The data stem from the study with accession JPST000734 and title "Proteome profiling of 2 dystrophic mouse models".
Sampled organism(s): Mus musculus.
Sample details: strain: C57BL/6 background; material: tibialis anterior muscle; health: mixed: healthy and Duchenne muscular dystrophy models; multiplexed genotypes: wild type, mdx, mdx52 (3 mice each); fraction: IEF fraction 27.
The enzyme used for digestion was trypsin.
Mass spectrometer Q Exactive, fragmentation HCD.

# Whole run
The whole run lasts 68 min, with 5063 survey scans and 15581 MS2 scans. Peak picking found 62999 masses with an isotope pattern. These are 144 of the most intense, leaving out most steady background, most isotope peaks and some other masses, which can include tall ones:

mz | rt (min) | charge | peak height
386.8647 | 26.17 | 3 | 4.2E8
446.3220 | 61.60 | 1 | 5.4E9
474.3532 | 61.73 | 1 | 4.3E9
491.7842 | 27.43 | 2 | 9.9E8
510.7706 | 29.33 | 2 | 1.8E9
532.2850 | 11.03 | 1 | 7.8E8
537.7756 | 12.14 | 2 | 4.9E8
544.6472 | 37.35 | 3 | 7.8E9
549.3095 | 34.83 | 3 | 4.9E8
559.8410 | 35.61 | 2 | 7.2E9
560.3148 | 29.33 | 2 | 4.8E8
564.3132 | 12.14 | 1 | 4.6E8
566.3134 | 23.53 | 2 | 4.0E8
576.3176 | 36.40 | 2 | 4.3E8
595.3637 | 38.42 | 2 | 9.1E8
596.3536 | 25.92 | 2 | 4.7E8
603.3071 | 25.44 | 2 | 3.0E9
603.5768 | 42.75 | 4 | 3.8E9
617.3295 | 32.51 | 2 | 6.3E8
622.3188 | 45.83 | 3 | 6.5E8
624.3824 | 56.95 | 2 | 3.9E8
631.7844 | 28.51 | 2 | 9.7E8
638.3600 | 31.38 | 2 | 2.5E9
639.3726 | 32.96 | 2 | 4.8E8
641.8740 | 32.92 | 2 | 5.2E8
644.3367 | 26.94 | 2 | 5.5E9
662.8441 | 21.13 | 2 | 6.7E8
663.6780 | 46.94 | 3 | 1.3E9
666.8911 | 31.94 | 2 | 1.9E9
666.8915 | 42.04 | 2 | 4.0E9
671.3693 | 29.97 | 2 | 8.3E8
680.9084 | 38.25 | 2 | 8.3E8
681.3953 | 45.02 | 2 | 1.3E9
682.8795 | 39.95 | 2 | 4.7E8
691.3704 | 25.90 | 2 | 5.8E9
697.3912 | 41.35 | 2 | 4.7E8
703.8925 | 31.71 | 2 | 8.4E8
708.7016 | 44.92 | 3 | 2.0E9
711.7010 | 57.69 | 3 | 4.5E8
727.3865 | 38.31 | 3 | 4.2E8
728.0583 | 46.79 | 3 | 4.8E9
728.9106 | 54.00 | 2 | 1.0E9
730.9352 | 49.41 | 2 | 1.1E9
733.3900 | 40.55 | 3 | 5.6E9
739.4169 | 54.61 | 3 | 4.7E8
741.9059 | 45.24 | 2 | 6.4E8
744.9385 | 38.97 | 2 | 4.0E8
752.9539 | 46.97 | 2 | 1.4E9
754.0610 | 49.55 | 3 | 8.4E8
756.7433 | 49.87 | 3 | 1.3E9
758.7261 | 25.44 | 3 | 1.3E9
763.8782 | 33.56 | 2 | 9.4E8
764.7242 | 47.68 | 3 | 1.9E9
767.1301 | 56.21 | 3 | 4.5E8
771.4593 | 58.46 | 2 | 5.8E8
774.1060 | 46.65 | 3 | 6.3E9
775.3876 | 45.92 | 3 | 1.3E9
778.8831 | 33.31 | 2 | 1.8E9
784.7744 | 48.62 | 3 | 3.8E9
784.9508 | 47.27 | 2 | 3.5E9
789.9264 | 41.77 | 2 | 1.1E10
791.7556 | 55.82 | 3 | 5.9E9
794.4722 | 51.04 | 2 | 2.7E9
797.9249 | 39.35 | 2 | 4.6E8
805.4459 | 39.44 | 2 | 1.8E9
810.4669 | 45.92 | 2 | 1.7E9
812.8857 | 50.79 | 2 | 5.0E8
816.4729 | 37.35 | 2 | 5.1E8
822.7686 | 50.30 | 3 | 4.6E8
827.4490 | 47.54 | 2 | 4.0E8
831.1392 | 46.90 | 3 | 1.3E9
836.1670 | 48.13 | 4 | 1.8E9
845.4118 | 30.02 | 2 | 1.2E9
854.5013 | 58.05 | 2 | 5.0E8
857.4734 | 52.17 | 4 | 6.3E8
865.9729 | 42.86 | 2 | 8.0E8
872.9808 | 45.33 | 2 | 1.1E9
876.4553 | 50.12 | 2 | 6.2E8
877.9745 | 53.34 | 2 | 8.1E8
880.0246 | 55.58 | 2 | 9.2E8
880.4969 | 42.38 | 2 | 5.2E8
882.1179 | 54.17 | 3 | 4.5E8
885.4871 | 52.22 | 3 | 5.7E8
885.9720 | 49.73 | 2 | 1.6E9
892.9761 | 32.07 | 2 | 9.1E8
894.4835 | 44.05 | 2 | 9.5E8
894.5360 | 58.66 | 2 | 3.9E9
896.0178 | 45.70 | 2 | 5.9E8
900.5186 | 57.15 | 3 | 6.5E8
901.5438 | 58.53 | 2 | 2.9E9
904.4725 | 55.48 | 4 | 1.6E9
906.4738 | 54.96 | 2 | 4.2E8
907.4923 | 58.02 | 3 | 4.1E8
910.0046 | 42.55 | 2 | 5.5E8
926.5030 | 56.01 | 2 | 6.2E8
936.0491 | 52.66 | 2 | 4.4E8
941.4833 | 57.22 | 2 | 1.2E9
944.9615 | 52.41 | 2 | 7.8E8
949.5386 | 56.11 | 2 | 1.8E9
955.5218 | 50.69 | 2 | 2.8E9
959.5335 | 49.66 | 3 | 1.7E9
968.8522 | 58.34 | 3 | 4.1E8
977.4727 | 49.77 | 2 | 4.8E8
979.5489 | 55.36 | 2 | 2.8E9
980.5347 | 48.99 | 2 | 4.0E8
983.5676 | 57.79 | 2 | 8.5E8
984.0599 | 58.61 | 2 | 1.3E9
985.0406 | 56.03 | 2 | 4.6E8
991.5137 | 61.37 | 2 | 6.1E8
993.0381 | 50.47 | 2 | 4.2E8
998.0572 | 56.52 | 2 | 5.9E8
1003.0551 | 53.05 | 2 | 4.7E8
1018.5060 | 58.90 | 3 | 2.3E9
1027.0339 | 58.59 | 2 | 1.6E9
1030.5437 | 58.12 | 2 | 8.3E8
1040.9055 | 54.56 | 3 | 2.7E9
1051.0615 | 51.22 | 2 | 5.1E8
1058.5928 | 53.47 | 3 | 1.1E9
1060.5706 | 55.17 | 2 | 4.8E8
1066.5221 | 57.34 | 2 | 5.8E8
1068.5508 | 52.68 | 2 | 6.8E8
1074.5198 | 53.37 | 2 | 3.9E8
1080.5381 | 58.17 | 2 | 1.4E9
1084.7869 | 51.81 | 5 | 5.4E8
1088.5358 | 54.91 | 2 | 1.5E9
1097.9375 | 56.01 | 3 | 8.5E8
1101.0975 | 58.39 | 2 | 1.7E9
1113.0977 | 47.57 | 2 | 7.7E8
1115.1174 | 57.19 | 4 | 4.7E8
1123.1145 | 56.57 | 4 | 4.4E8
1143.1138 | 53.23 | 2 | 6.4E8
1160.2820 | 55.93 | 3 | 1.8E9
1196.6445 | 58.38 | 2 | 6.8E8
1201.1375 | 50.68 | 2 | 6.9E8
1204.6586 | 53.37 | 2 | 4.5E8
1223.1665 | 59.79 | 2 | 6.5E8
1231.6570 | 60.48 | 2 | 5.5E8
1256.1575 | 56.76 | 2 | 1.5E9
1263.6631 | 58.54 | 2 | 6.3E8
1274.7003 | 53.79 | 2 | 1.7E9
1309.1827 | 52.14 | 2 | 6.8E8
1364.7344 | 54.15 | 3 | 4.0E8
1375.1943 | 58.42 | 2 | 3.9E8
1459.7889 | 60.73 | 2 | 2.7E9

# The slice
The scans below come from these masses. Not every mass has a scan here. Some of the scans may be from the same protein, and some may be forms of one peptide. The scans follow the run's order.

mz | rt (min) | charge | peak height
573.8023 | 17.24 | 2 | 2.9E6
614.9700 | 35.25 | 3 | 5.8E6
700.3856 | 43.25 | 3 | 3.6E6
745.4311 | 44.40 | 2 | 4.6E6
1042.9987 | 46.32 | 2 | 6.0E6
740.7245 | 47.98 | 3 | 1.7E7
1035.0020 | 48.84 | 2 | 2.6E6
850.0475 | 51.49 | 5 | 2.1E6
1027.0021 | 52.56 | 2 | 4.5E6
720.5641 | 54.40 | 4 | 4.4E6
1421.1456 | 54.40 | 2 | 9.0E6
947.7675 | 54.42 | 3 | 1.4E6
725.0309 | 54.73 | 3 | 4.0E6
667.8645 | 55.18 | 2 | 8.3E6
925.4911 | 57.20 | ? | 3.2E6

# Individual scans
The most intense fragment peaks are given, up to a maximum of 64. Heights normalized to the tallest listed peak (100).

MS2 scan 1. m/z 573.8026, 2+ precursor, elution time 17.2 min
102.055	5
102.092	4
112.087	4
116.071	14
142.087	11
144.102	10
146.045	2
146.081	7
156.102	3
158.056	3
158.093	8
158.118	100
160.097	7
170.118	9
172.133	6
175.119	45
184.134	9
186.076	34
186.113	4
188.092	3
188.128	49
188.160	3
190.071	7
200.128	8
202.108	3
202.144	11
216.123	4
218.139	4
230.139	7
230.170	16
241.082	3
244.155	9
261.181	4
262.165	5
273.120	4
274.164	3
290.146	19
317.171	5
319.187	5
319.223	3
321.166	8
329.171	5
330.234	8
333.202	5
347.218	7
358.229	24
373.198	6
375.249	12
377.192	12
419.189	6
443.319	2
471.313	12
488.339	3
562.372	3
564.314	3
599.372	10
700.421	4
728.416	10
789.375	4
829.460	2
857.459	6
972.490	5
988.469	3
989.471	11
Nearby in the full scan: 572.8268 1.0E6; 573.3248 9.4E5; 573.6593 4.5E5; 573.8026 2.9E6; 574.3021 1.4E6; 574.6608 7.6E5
Putative IDs:
1) (tmt)-QLQEEDR - 0.98
Source protein: Calcium uniporter protein, mitochondrial (Mcu, Q3UMR5)
Annotation: 102.055: Imm-E, 112.087: Imm-R-NH3, 158.093: y1-NH3, 175.119: y1, 230.170: cleaved tag, 273.120: y2-NH3, 290.146: y2, 330.234: a1, 358.229: b1, 419.189: y3, 443.319: a2, 471.313: b2, 599.372: b3, 700.421: a4, 728.416: b4, 789.375: y6, 829.460: a5, 857.459: b5, 972.490: b6

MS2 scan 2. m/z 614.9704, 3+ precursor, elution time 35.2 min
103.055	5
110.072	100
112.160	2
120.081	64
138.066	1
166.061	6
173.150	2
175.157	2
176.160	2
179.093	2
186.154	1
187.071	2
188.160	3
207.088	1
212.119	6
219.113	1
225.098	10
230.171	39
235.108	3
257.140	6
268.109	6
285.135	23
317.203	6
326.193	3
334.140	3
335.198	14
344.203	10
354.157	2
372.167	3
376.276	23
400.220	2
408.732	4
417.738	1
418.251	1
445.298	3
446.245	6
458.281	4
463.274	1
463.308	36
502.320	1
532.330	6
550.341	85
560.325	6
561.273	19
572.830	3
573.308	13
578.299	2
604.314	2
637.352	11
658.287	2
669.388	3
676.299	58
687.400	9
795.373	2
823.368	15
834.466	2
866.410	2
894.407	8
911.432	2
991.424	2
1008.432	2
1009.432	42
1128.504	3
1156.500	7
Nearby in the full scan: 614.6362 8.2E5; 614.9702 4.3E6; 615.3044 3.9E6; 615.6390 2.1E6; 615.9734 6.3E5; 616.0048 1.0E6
Putative IDs:
1) (tmt)-SEDDFADFHSSK(tmt) - 0.99
Source protein: Synergin gamma (Synrg, Q5SV85)
Annotation: 110.072: Imm-H, 120.081: Imm-F, 187.071: int(AD), 207.088: int(HS-H2O), 219.113: int(FA), 225.098: int(HS), 230.171: cleaved tag, 257.140: int(FH-CO), 285.135: int(FH), 317.203: b1, 334.140: int(DFA), 335.198: y4-H2O++, 344.203: y4++, 354.157: int(FHS-H2O), 372.167: int(FHS), 376.276: y1, 408.732: y5-H2O++, 417.738: y5++, 418.251: a2, 445.298: y2-H2O, 446.245: b2, 463.308: y2, 532.330: y3-H2O, 550.341: y3, 561.273: b3, 658.287: b4-H2O, 669.388: y4-H2O, 676.299: b4, 687.400: y4, 795.373: a5, 823.368: b5, 834.466: y5, 866.410: a6, 894.407: b6, 991.424: b7-H2O, 1009.432: b7, 1128.504: a8, 1156.500: b8

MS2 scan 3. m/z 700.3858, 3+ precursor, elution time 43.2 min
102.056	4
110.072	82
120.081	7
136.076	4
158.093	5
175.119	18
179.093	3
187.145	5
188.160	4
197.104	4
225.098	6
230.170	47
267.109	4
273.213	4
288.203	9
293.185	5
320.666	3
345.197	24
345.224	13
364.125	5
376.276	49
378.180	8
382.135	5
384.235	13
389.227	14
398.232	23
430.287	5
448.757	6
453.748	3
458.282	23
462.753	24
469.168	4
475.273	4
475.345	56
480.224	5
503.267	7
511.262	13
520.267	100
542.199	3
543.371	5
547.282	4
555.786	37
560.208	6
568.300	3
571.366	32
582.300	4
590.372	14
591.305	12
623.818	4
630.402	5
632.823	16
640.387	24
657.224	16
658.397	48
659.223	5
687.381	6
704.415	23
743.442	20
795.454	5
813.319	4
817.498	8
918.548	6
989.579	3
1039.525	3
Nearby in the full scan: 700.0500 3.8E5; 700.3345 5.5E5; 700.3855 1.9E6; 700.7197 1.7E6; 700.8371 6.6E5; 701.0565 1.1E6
Putative IDs:
1) (tmt)-DLLSHEDAATLNDVK(tmt) - 0.99
Source protein: Calcium uniporter protein, mitochondrial (Mcu, Q3UMR5)
Annotation: 102.056: Imm-E, 110.072: Imm-H, 197.104: int(SH-CO), 225.098: int(SH), 230.170: cleaved tag, 267.109: int(HE), 345.197: b1, 364.125: int(HED-H2O), 376.276: y1, 382.135: int(HED), 389.227: b5-H2O++, 398.232: b5++, 430.287: a2, 453.748: b6-H2O++, 458.282: b2, 462.753: b6++, 469.168: int(SHED), 475.345: y2, 511.262: b7-H2O++, 520.267: b7++, 543.371: a3, 555.786: b8++, 571.366: b3, 582.300: b9-H2O++, 590.372: y3, 591.305: b9++, 630.402: a4, 632.823: b10-H2O++, 640.387: b4-H2O, 658.397: b4, 687.381: y4-NH3, 704.415: y4, 795.454: b5, 817.498: y5, 918.548: y6, 989.579: y7, 1039.525: b7

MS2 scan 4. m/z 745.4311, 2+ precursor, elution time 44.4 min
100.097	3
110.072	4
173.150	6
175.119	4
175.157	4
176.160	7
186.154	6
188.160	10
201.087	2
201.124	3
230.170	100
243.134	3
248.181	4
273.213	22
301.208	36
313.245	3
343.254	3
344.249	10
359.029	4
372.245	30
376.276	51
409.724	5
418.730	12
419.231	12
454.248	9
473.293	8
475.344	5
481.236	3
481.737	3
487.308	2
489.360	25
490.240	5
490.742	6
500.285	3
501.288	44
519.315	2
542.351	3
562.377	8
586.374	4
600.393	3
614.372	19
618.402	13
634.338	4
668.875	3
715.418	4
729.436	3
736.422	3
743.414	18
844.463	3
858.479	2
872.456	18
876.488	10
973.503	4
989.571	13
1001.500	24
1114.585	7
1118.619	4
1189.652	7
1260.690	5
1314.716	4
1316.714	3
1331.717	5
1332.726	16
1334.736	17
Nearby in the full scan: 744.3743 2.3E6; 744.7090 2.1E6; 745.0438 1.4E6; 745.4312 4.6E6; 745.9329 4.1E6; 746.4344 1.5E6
Putative IDs:
1) (tmt)-AAELEEELK(tmt) - 0.99
Source protein: Protein phosphatase 1 regulatory subunit 12C (Ppp1r12c, Q3UMT1)
Annotation: 201.087: int(AE), 230.170: cleaved tag, 243.134: int(EL), 273.213: a1, 301.208: b1, 344.249: a2, 372.245: b2, 376.276: y1, 473.293: a3, 489.360: y2, 501.288: b3, 586.374: a4, 600.393: y3-H2O, 614.372: b4, 618.402: y3, 715.418: a5, 729.436: y4-H2O, 736.422: prec-H2O++, 743.414: b5, 844.463: a6, 858.479: y5-H2O, 872.456: b6, 876.488: y5, 973.503: a7, 989.571: y6, 1001.500: b7, 1114.585: b8, 1118.619: y7, 1189.652: y8

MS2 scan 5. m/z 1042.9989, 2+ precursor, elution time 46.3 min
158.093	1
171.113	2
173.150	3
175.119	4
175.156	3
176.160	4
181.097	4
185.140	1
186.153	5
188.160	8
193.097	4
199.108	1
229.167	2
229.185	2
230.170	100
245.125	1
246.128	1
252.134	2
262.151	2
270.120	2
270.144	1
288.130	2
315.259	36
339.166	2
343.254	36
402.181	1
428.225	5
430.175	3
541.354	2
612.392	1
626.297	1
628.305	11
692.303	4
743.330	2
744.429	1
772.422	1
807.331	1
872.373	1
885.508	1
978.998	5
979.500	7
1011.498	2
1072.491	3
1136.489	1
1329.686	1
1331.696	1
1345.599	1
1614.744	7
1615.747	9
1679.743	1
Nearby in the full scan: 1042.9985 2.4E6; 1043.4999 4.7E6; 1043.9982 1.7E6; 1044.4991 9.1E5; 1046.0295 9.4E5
Putative IDs:
1) (tmt)-IPTAC(cam)ITVEDAEM(ox)M(ox)SR - 0.99
Source protein: Carboxypeptidase Q (Cpq, Q9WVJ3)
Annotation: 158.093: y1-NH3, 175.119: y1, 230.170: cleaved tag, 245.125: y2-NH3, 252.134: int(PTA-H2O), 262.151: y2, 270.144: int(PTA), 315.259: a1, 343.254: b1, 430.175: int(PTAC(cam)), 541.354: b3, 612.392: b4, 692.303: y6-CH4SO, 744.429: a5, 772.422: b5, 807.331: y7-CH4SO, 885.508: b6, 1136.489: y10-CH4SO, 1329.686: b10

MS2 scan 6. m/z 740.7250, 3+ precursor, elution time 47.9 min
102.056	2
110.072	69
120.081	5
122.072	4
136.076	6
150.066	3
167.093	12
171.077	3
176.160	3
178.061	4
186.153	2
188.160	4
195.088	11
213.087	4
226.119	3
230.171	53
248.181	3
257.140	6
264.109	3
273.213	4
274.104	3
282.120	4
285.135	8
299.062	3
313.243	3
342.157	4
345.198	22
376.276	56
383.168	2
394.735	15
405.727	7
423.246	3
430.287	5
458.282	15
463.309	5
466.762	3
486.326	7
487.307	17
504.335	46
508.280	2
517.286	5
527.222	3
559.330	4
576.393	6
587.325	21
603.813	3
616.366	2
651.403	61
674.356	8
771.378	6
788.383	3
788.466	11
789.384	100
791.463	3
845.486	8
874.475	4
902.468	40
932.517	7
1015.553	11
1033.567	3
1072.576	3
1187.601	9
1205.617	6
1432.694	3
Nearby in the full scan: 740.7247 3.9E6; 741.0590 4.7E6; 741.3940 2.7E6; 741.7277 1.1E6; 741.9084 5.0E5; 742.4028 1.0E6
Putative IDs:
1) (tmt)-DLESDIIGDTSGHFQK(tmt) - 0.99
Source protein: Annexin A6 (Anxa6, P14824)
Annotation: 102.056: Imm-E, 110.072: Imm-H, 120.081: Imm-F, 167.093: int(GH-CO), 195.088: int(GH), 230.171: cleaved tag, 257.140: int(HF-CO), 264.109: int(SGH-H2O), 274.104: int(GDT), 282.120: int(SGH), 285.135: int(HF), 342.157: int(GHF), 345.198: b1, 376.276: y1, 383.168: int(TSGH), 394.735: y4++, 423.246: y5++, 430.287: a2, 458.282: b2, 466.762: y6++, 486.326: y2-H2O, 487.307: y2-NH3, 504.335: y2, 508.280: y7-H2O++, 517.286: y7++, 559.330: a3, 587.325: b3, 651.403: y3, 674.356: b4, 771.378: b5-H2O, 788.466: y4, 789.384: b5, 845.486: y5, 874.475: a6, 902.468: b6, 932.517: y6, 1015.553: b7, 1033.567: y7, 1072.576: b8, 1187.601: b9, 1205.617: y9, 1432.694: b12

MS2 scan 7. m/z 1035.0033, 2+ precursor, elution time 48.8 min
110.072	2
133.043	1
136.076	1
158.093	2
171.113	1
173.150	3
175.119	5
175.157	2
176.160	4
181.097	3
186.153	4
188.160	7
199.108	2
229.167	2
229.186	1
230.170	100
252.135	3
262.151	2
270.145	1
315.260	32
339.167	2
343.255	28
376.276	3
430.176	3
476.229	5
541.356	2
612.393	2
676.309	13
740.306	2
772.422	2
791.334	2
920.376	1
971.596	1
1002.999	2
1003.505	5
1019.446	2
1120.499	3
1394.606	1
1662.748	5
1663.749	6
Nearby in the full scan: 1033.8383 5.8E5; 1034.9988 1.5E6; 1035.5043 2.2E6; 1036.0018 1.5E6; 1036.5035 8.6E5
Against scan 5, the neutral mass is about 15.99 Da lighter. Shared peaks include that scan's b1, b3, b4, b5, y1 and y2.
Putative IDs:
1) (tmt)-IPTAC(cam)ITVEDAEM(ox)MSR - 0.55
2) (tmt)-IPTAC(cam)ITVEDAEMM(ox)SR - 0.35
The doubt is over which residue is modified.
Source protein: Carboxypeptidase Q (Cpq, Q9WVJ3)
Annotation (top candidate): 133.043: Imm-C(cam), 158.093: y1-NH3, 175.119: y1, 230.170: cleaved tag, 252.135: int(PTA-H2O), 262.151: y2, 270.145: int(PTA), 315.260: a1, 343.255: b1, 430.176: int(PTAC(cam)), 476.229: y4-CH4SO, 541.356: b3, 612.393: b4, 676.309: y6-CH4SO, 740.306: y6, 772.422: b5, 791.334: y7-CH4SO, 920.376: y8-CH4SO, 1002.999: prec-CH4SO++, 1003.505: prec-CH4SO++ isotope, 1019.446: y9-CH4SO, 1120.499: y10-CH4SO, 1662.748: y15-CH4SO, 1663.749: y15-CH4SO isotope

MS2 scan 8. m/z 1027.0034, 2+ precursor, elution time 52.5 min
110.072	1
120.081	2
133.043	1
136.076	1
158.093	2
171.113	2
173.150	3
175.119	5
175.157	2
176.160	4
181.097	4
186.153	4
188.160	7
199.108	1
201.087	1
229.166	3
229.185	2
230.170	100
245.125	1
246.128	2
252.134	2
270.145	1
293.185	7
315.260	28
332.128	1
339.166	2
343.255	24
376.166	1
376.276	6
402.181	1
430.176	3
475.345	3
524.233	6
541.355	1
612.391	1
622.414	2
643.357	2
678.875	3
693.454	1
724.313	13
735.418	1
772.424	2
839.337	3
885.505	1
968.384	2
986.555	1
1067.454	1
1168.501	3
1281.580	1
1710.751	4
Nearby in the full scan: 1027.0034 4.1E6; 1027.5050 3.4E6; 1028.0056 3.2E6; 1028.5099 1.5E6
Relative to scan 5, this peptide measures about 31.99 Da lighter. The peaks in common include that scan's b1, b3, b4, b5, b6 and y1.
Putative IDs:
1) (tmt)-IPTAC(cam)ITVEDAEMMSR - 0.99
Source protein: Carboxypeptidase Q (Cpq, Q9WVJ3)
Annotation: 133.043: Imm-C(cam), 158.093: y1-NH3, 175.119: y1, 230.170: cleaved tag, 245.125: y2-NH3, 252.134: int(PTA-H2O), 270.145: int(PTA), 315.260: a1, 332.128: int(AEM), 343.255: b1, 376.166: y3-NH3, 430.176: int(PTAC(cam)), 524.233: y4, 541.355: b3, 612.391: b4, 724.313: y6, 772.424: b5, 839.337: y7, 885.505: b6, 968.384: y8, 986.555: b7, 1067.454: y9, 1168.501: y10, 1281.580: y11, 1710.751: y15

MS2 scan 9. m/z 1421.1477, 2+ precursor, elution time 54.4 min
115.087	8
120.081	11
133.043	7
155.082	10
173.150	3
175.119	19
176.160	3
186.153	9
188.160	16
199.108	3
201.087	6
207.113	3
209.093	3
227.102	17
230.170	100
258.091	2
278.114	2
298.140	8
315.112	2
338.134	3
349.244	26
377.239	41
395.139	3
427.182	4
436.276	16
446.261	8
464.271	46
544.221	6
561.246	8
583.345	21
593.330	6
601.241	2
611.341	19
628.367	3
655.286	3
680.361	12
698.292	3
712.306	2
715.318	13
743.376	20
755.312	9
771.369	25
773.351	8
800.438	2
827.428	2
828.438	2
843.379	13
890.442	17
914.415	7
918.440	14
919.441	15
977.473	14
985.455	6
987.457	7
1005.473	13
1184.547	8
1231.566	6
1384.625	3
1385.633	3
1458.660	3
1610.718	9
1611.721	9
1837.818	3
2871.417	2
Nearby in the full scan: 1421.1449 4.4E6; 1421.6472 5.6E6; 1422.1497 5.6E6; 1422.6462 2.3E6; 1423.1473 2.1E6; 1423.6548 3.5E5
Putative IDs:
1) (tmt)-FSFC(cam)FSPEPEAEAQAAAGPGPC(cam)ER - 0.99
Source protein: Sequestosome-1 (Sqstm1, Q64337)
Annotation: 120.081: Imm-F, 133.043: Imm-C(cam), 155.082: int(GP), 175.119: y1, 199.108: int(PE-CO), 201.087: int(EA), 209.093: int(PE-H2O), 227.102: int(PE), 230.170: cleaved tag, 258.091: int(PC(cam)), 298.140: int(PEA), 315.112: int(GPC(cam)), 349.244: a1, 377.239: b1, 395.139: int(SFC(cam)), 427.182: int(EPEA), 436.276: a2, 446.261: b2-H2O, 464.271: b2, 544.221: y4-NH3, 561.246: y4, 583.345: a3, 593.330: b3-H2O, 601.241: y5-NH3, 611.341: b3, 698.292: y6-NH3, 715.318: y6, 743.376: a4, 755.312: y7-NH3, 771.369: b4, 843.379: y8, 890.442: a5, 914.415: y9, 918.440: b5, 919.441: b5 isotope, 977.473: a6, 985.455: y10, 987.457: b6-H2O, 1005.473: b6, 1184.547: y12, 1231.566: b8, 1384.625: y14, 1385.633: y14 isotope, 1610.718: y16, 1611.721: y16 isotope

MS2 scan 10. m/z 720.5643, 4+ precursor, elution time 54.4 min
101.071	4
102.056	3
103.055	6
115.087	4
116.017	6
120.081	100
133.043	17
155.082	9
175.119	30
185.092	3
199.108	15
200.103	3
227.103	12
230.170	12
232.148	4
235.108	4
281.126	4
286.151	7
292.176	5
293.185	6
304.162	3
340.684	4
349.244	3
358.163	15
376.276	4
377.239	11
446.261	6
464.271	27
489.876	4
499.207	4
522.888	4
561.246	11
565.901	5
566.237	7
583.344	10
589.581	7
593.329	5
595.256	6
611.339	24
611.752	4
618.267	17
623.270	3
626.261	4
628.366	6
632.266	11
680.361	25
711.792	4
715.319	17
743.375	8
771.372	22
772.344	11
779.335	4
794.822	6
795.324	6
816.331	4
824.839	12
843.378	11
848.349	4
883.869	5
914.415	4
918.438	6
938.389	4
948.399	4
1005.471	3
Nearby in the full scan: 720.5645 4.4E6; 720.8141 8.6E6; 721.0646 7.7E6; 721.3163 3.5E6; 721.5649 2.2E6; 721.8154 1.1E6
Putative IDs: unknown

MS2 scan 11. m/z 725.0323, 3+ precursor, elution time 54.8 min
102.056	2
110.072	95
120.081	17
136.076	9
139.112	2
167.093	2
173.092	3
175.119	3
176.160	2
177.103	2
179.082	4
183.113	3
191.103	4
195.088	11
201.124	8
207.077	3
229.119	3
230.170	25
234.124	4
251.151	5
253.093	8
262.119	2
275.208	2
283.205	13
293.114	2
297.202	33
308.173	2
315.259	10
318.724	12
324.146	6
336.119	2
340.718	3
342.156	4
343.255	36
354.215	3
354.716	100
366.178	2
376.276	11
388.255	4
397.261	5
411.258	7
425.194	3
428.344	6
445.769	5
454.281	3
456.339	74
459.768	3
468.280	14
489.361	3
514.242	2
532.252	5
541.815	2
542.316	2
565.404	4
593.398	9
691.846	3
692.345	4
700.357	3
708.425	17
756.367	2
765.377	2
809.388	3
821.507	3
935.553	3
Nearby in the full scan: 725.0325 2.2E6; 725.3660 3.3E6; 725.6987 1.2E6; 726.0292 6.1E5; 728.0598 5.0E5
Putative IDs:
1) (tmt)-LLHDLNFSDDEIHGFTA - 0.99
Source protein: Cytochrome b5 reductase 4 (Cyb5r4, Q3TDX8)
Annotation: 102.056: Imm-E, 110.072: Imm-H, 120.081: Imm-F, 167.093: int(HG-CO), 173.092: y2-H2O, 191.103: y2, 195.088: int(HG), 201.124: int(DL-CO), 229.119: int(DL), 230.170: cleaved tag, 234.124: int(NF-CO), 251.151: int(LH), 253.093: int(HD), 262.119: int(NF), 297.202: b3++, 308.173: int(IHG), 315.259: a1, 342.156: int(HGF), 343.255: b1, 354.716: b4++, 366.178: int(LHD), 411.258: b5++, 428.344: a2, 456.339: b2, 459.768: b6-NH3++, 468.280: b6++, 514.242: y5-H2O, 532.252: y5, 541.815: b7++, 542.316: b7++ isotope, 565.404: a3, 593.398: b3, 691.846: b10-NH3++, 692.345: b10-NH3++ isotope, 700.357: b10++, 708.425: b4, 756.367: y7-H2O, 821.507: b5, 935.553: b6

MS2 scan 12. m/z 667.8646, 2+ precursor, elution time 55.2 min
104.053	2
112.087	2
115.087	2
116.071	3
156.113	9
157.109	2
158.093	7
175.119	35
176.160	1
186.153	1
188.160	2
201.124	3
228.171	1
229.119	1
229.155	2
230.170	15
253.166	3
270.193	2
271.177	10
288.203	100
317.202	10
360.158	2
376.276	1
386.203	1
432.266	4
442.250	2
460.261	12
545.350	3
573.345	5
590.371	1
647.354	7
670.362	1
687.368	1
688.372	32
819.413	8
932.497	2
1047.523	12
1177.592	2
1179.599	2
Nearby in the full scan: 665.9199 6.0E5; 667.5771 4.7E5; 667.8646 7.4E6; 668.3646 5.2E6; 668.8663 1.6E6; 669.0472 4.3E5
Putative IDs:
1) (tmt)-SE(me)LDMLDIR - 0.90
Source protein: Annexin A6 (Anxa6, P14824)
Annotation: 104.053: Imm-M, 112.087: Imm-R-NH3, 157.109: y1-H2O, 158.093: y1-NH3, 175.119: y1, 201.124: int(LD-CO), 229.119: int(LD), 230.170: cleaved tag, 270.193: y2-H2O, 271.177: y2-NH3, 288.203: y2, 317.202: b1, 360.158: int(LDM), 386.203: y3-NH3, 432.266: a2, 442.250: b2-H2O, 460.261: b2, 545.350: a3, 573.345: b3, 647.354: y5, 670.362: b4-H2O, 688.372: b4, 819.413: b5, 932.497: b6, 1047.523: b7

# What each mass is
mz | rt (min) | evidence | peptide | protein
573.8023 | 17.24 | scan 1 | (tmt)-QLQEEDR | Mcu
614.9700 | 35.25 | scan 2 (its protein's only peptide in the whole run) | (tmt)-SEDDFADFHSSK(tmt) | Synrg (rests on one peptide)
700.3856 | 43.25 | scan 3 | (tmt)-DLLSHEDAATLNDVK(tmt) | Mcu
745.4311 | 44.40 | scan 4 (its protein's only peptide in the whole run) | (tmt)-AAELEEELK(tmt) | Ppp1r12c (rests on one peptide)
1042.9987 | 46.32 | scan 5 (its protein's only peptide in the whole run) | (tmt)-IPTAC(cam)ITVEDAEM(ox)M(ox)SR | Cpq (rests on one peptide)
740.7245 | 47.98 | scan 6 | (tmt)-DLESDIIGDTSGHFQK(tmt) | Anxa6
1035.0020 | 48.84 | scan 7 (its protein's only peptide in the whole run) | (tmt)-IPTAC(cam)ITVEDAEM(ox)MSR (site uncertain) | Cpq (rests on one peptide)
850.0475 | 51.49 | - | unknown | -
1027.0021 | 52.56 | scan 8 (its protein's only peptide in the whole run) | (tmt)-IPTAC(cam)ITVEDAEMMSR | Cpq (rests on one peptide)
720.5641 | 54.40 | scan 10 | unknown | -
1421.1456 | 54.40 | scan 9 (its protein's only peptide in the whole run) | (tmt)-FSFC(cam)FSPEPEAEAQAAAGPGPC(cam)ER | Sqstm1 (rests on one peptide)
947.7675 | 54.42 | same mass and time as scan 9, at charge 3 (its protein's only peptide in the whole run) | (tmt)-FSFC(cam)FSPEPEAEAQAAAGPGPC(cam)ER | Sqstm1 (rests on one peptide)
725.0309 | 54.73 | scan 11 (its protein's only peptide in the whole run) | (tmt)-LLHDLNFSDDEIHGFTA | Cyb5r4 (rests on one peptide)
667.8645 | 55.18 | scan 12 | (tmt)-SE(me)LDMLDIR | Anxa6
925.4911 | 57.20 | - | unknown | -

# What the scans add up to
- Scans 1 and 3: 2 peptides of Calcium uniporter protein, mitochondrial (Mcu, Q3UMR5). These scans cover residues 113-119 and 165-179 of its 350 residues.
- Scans 6 and 12: 2 peptides of Annexin A6 (Anxa6, P14824). These scans cover residues 141-156 and 282-290 of its 673 residues.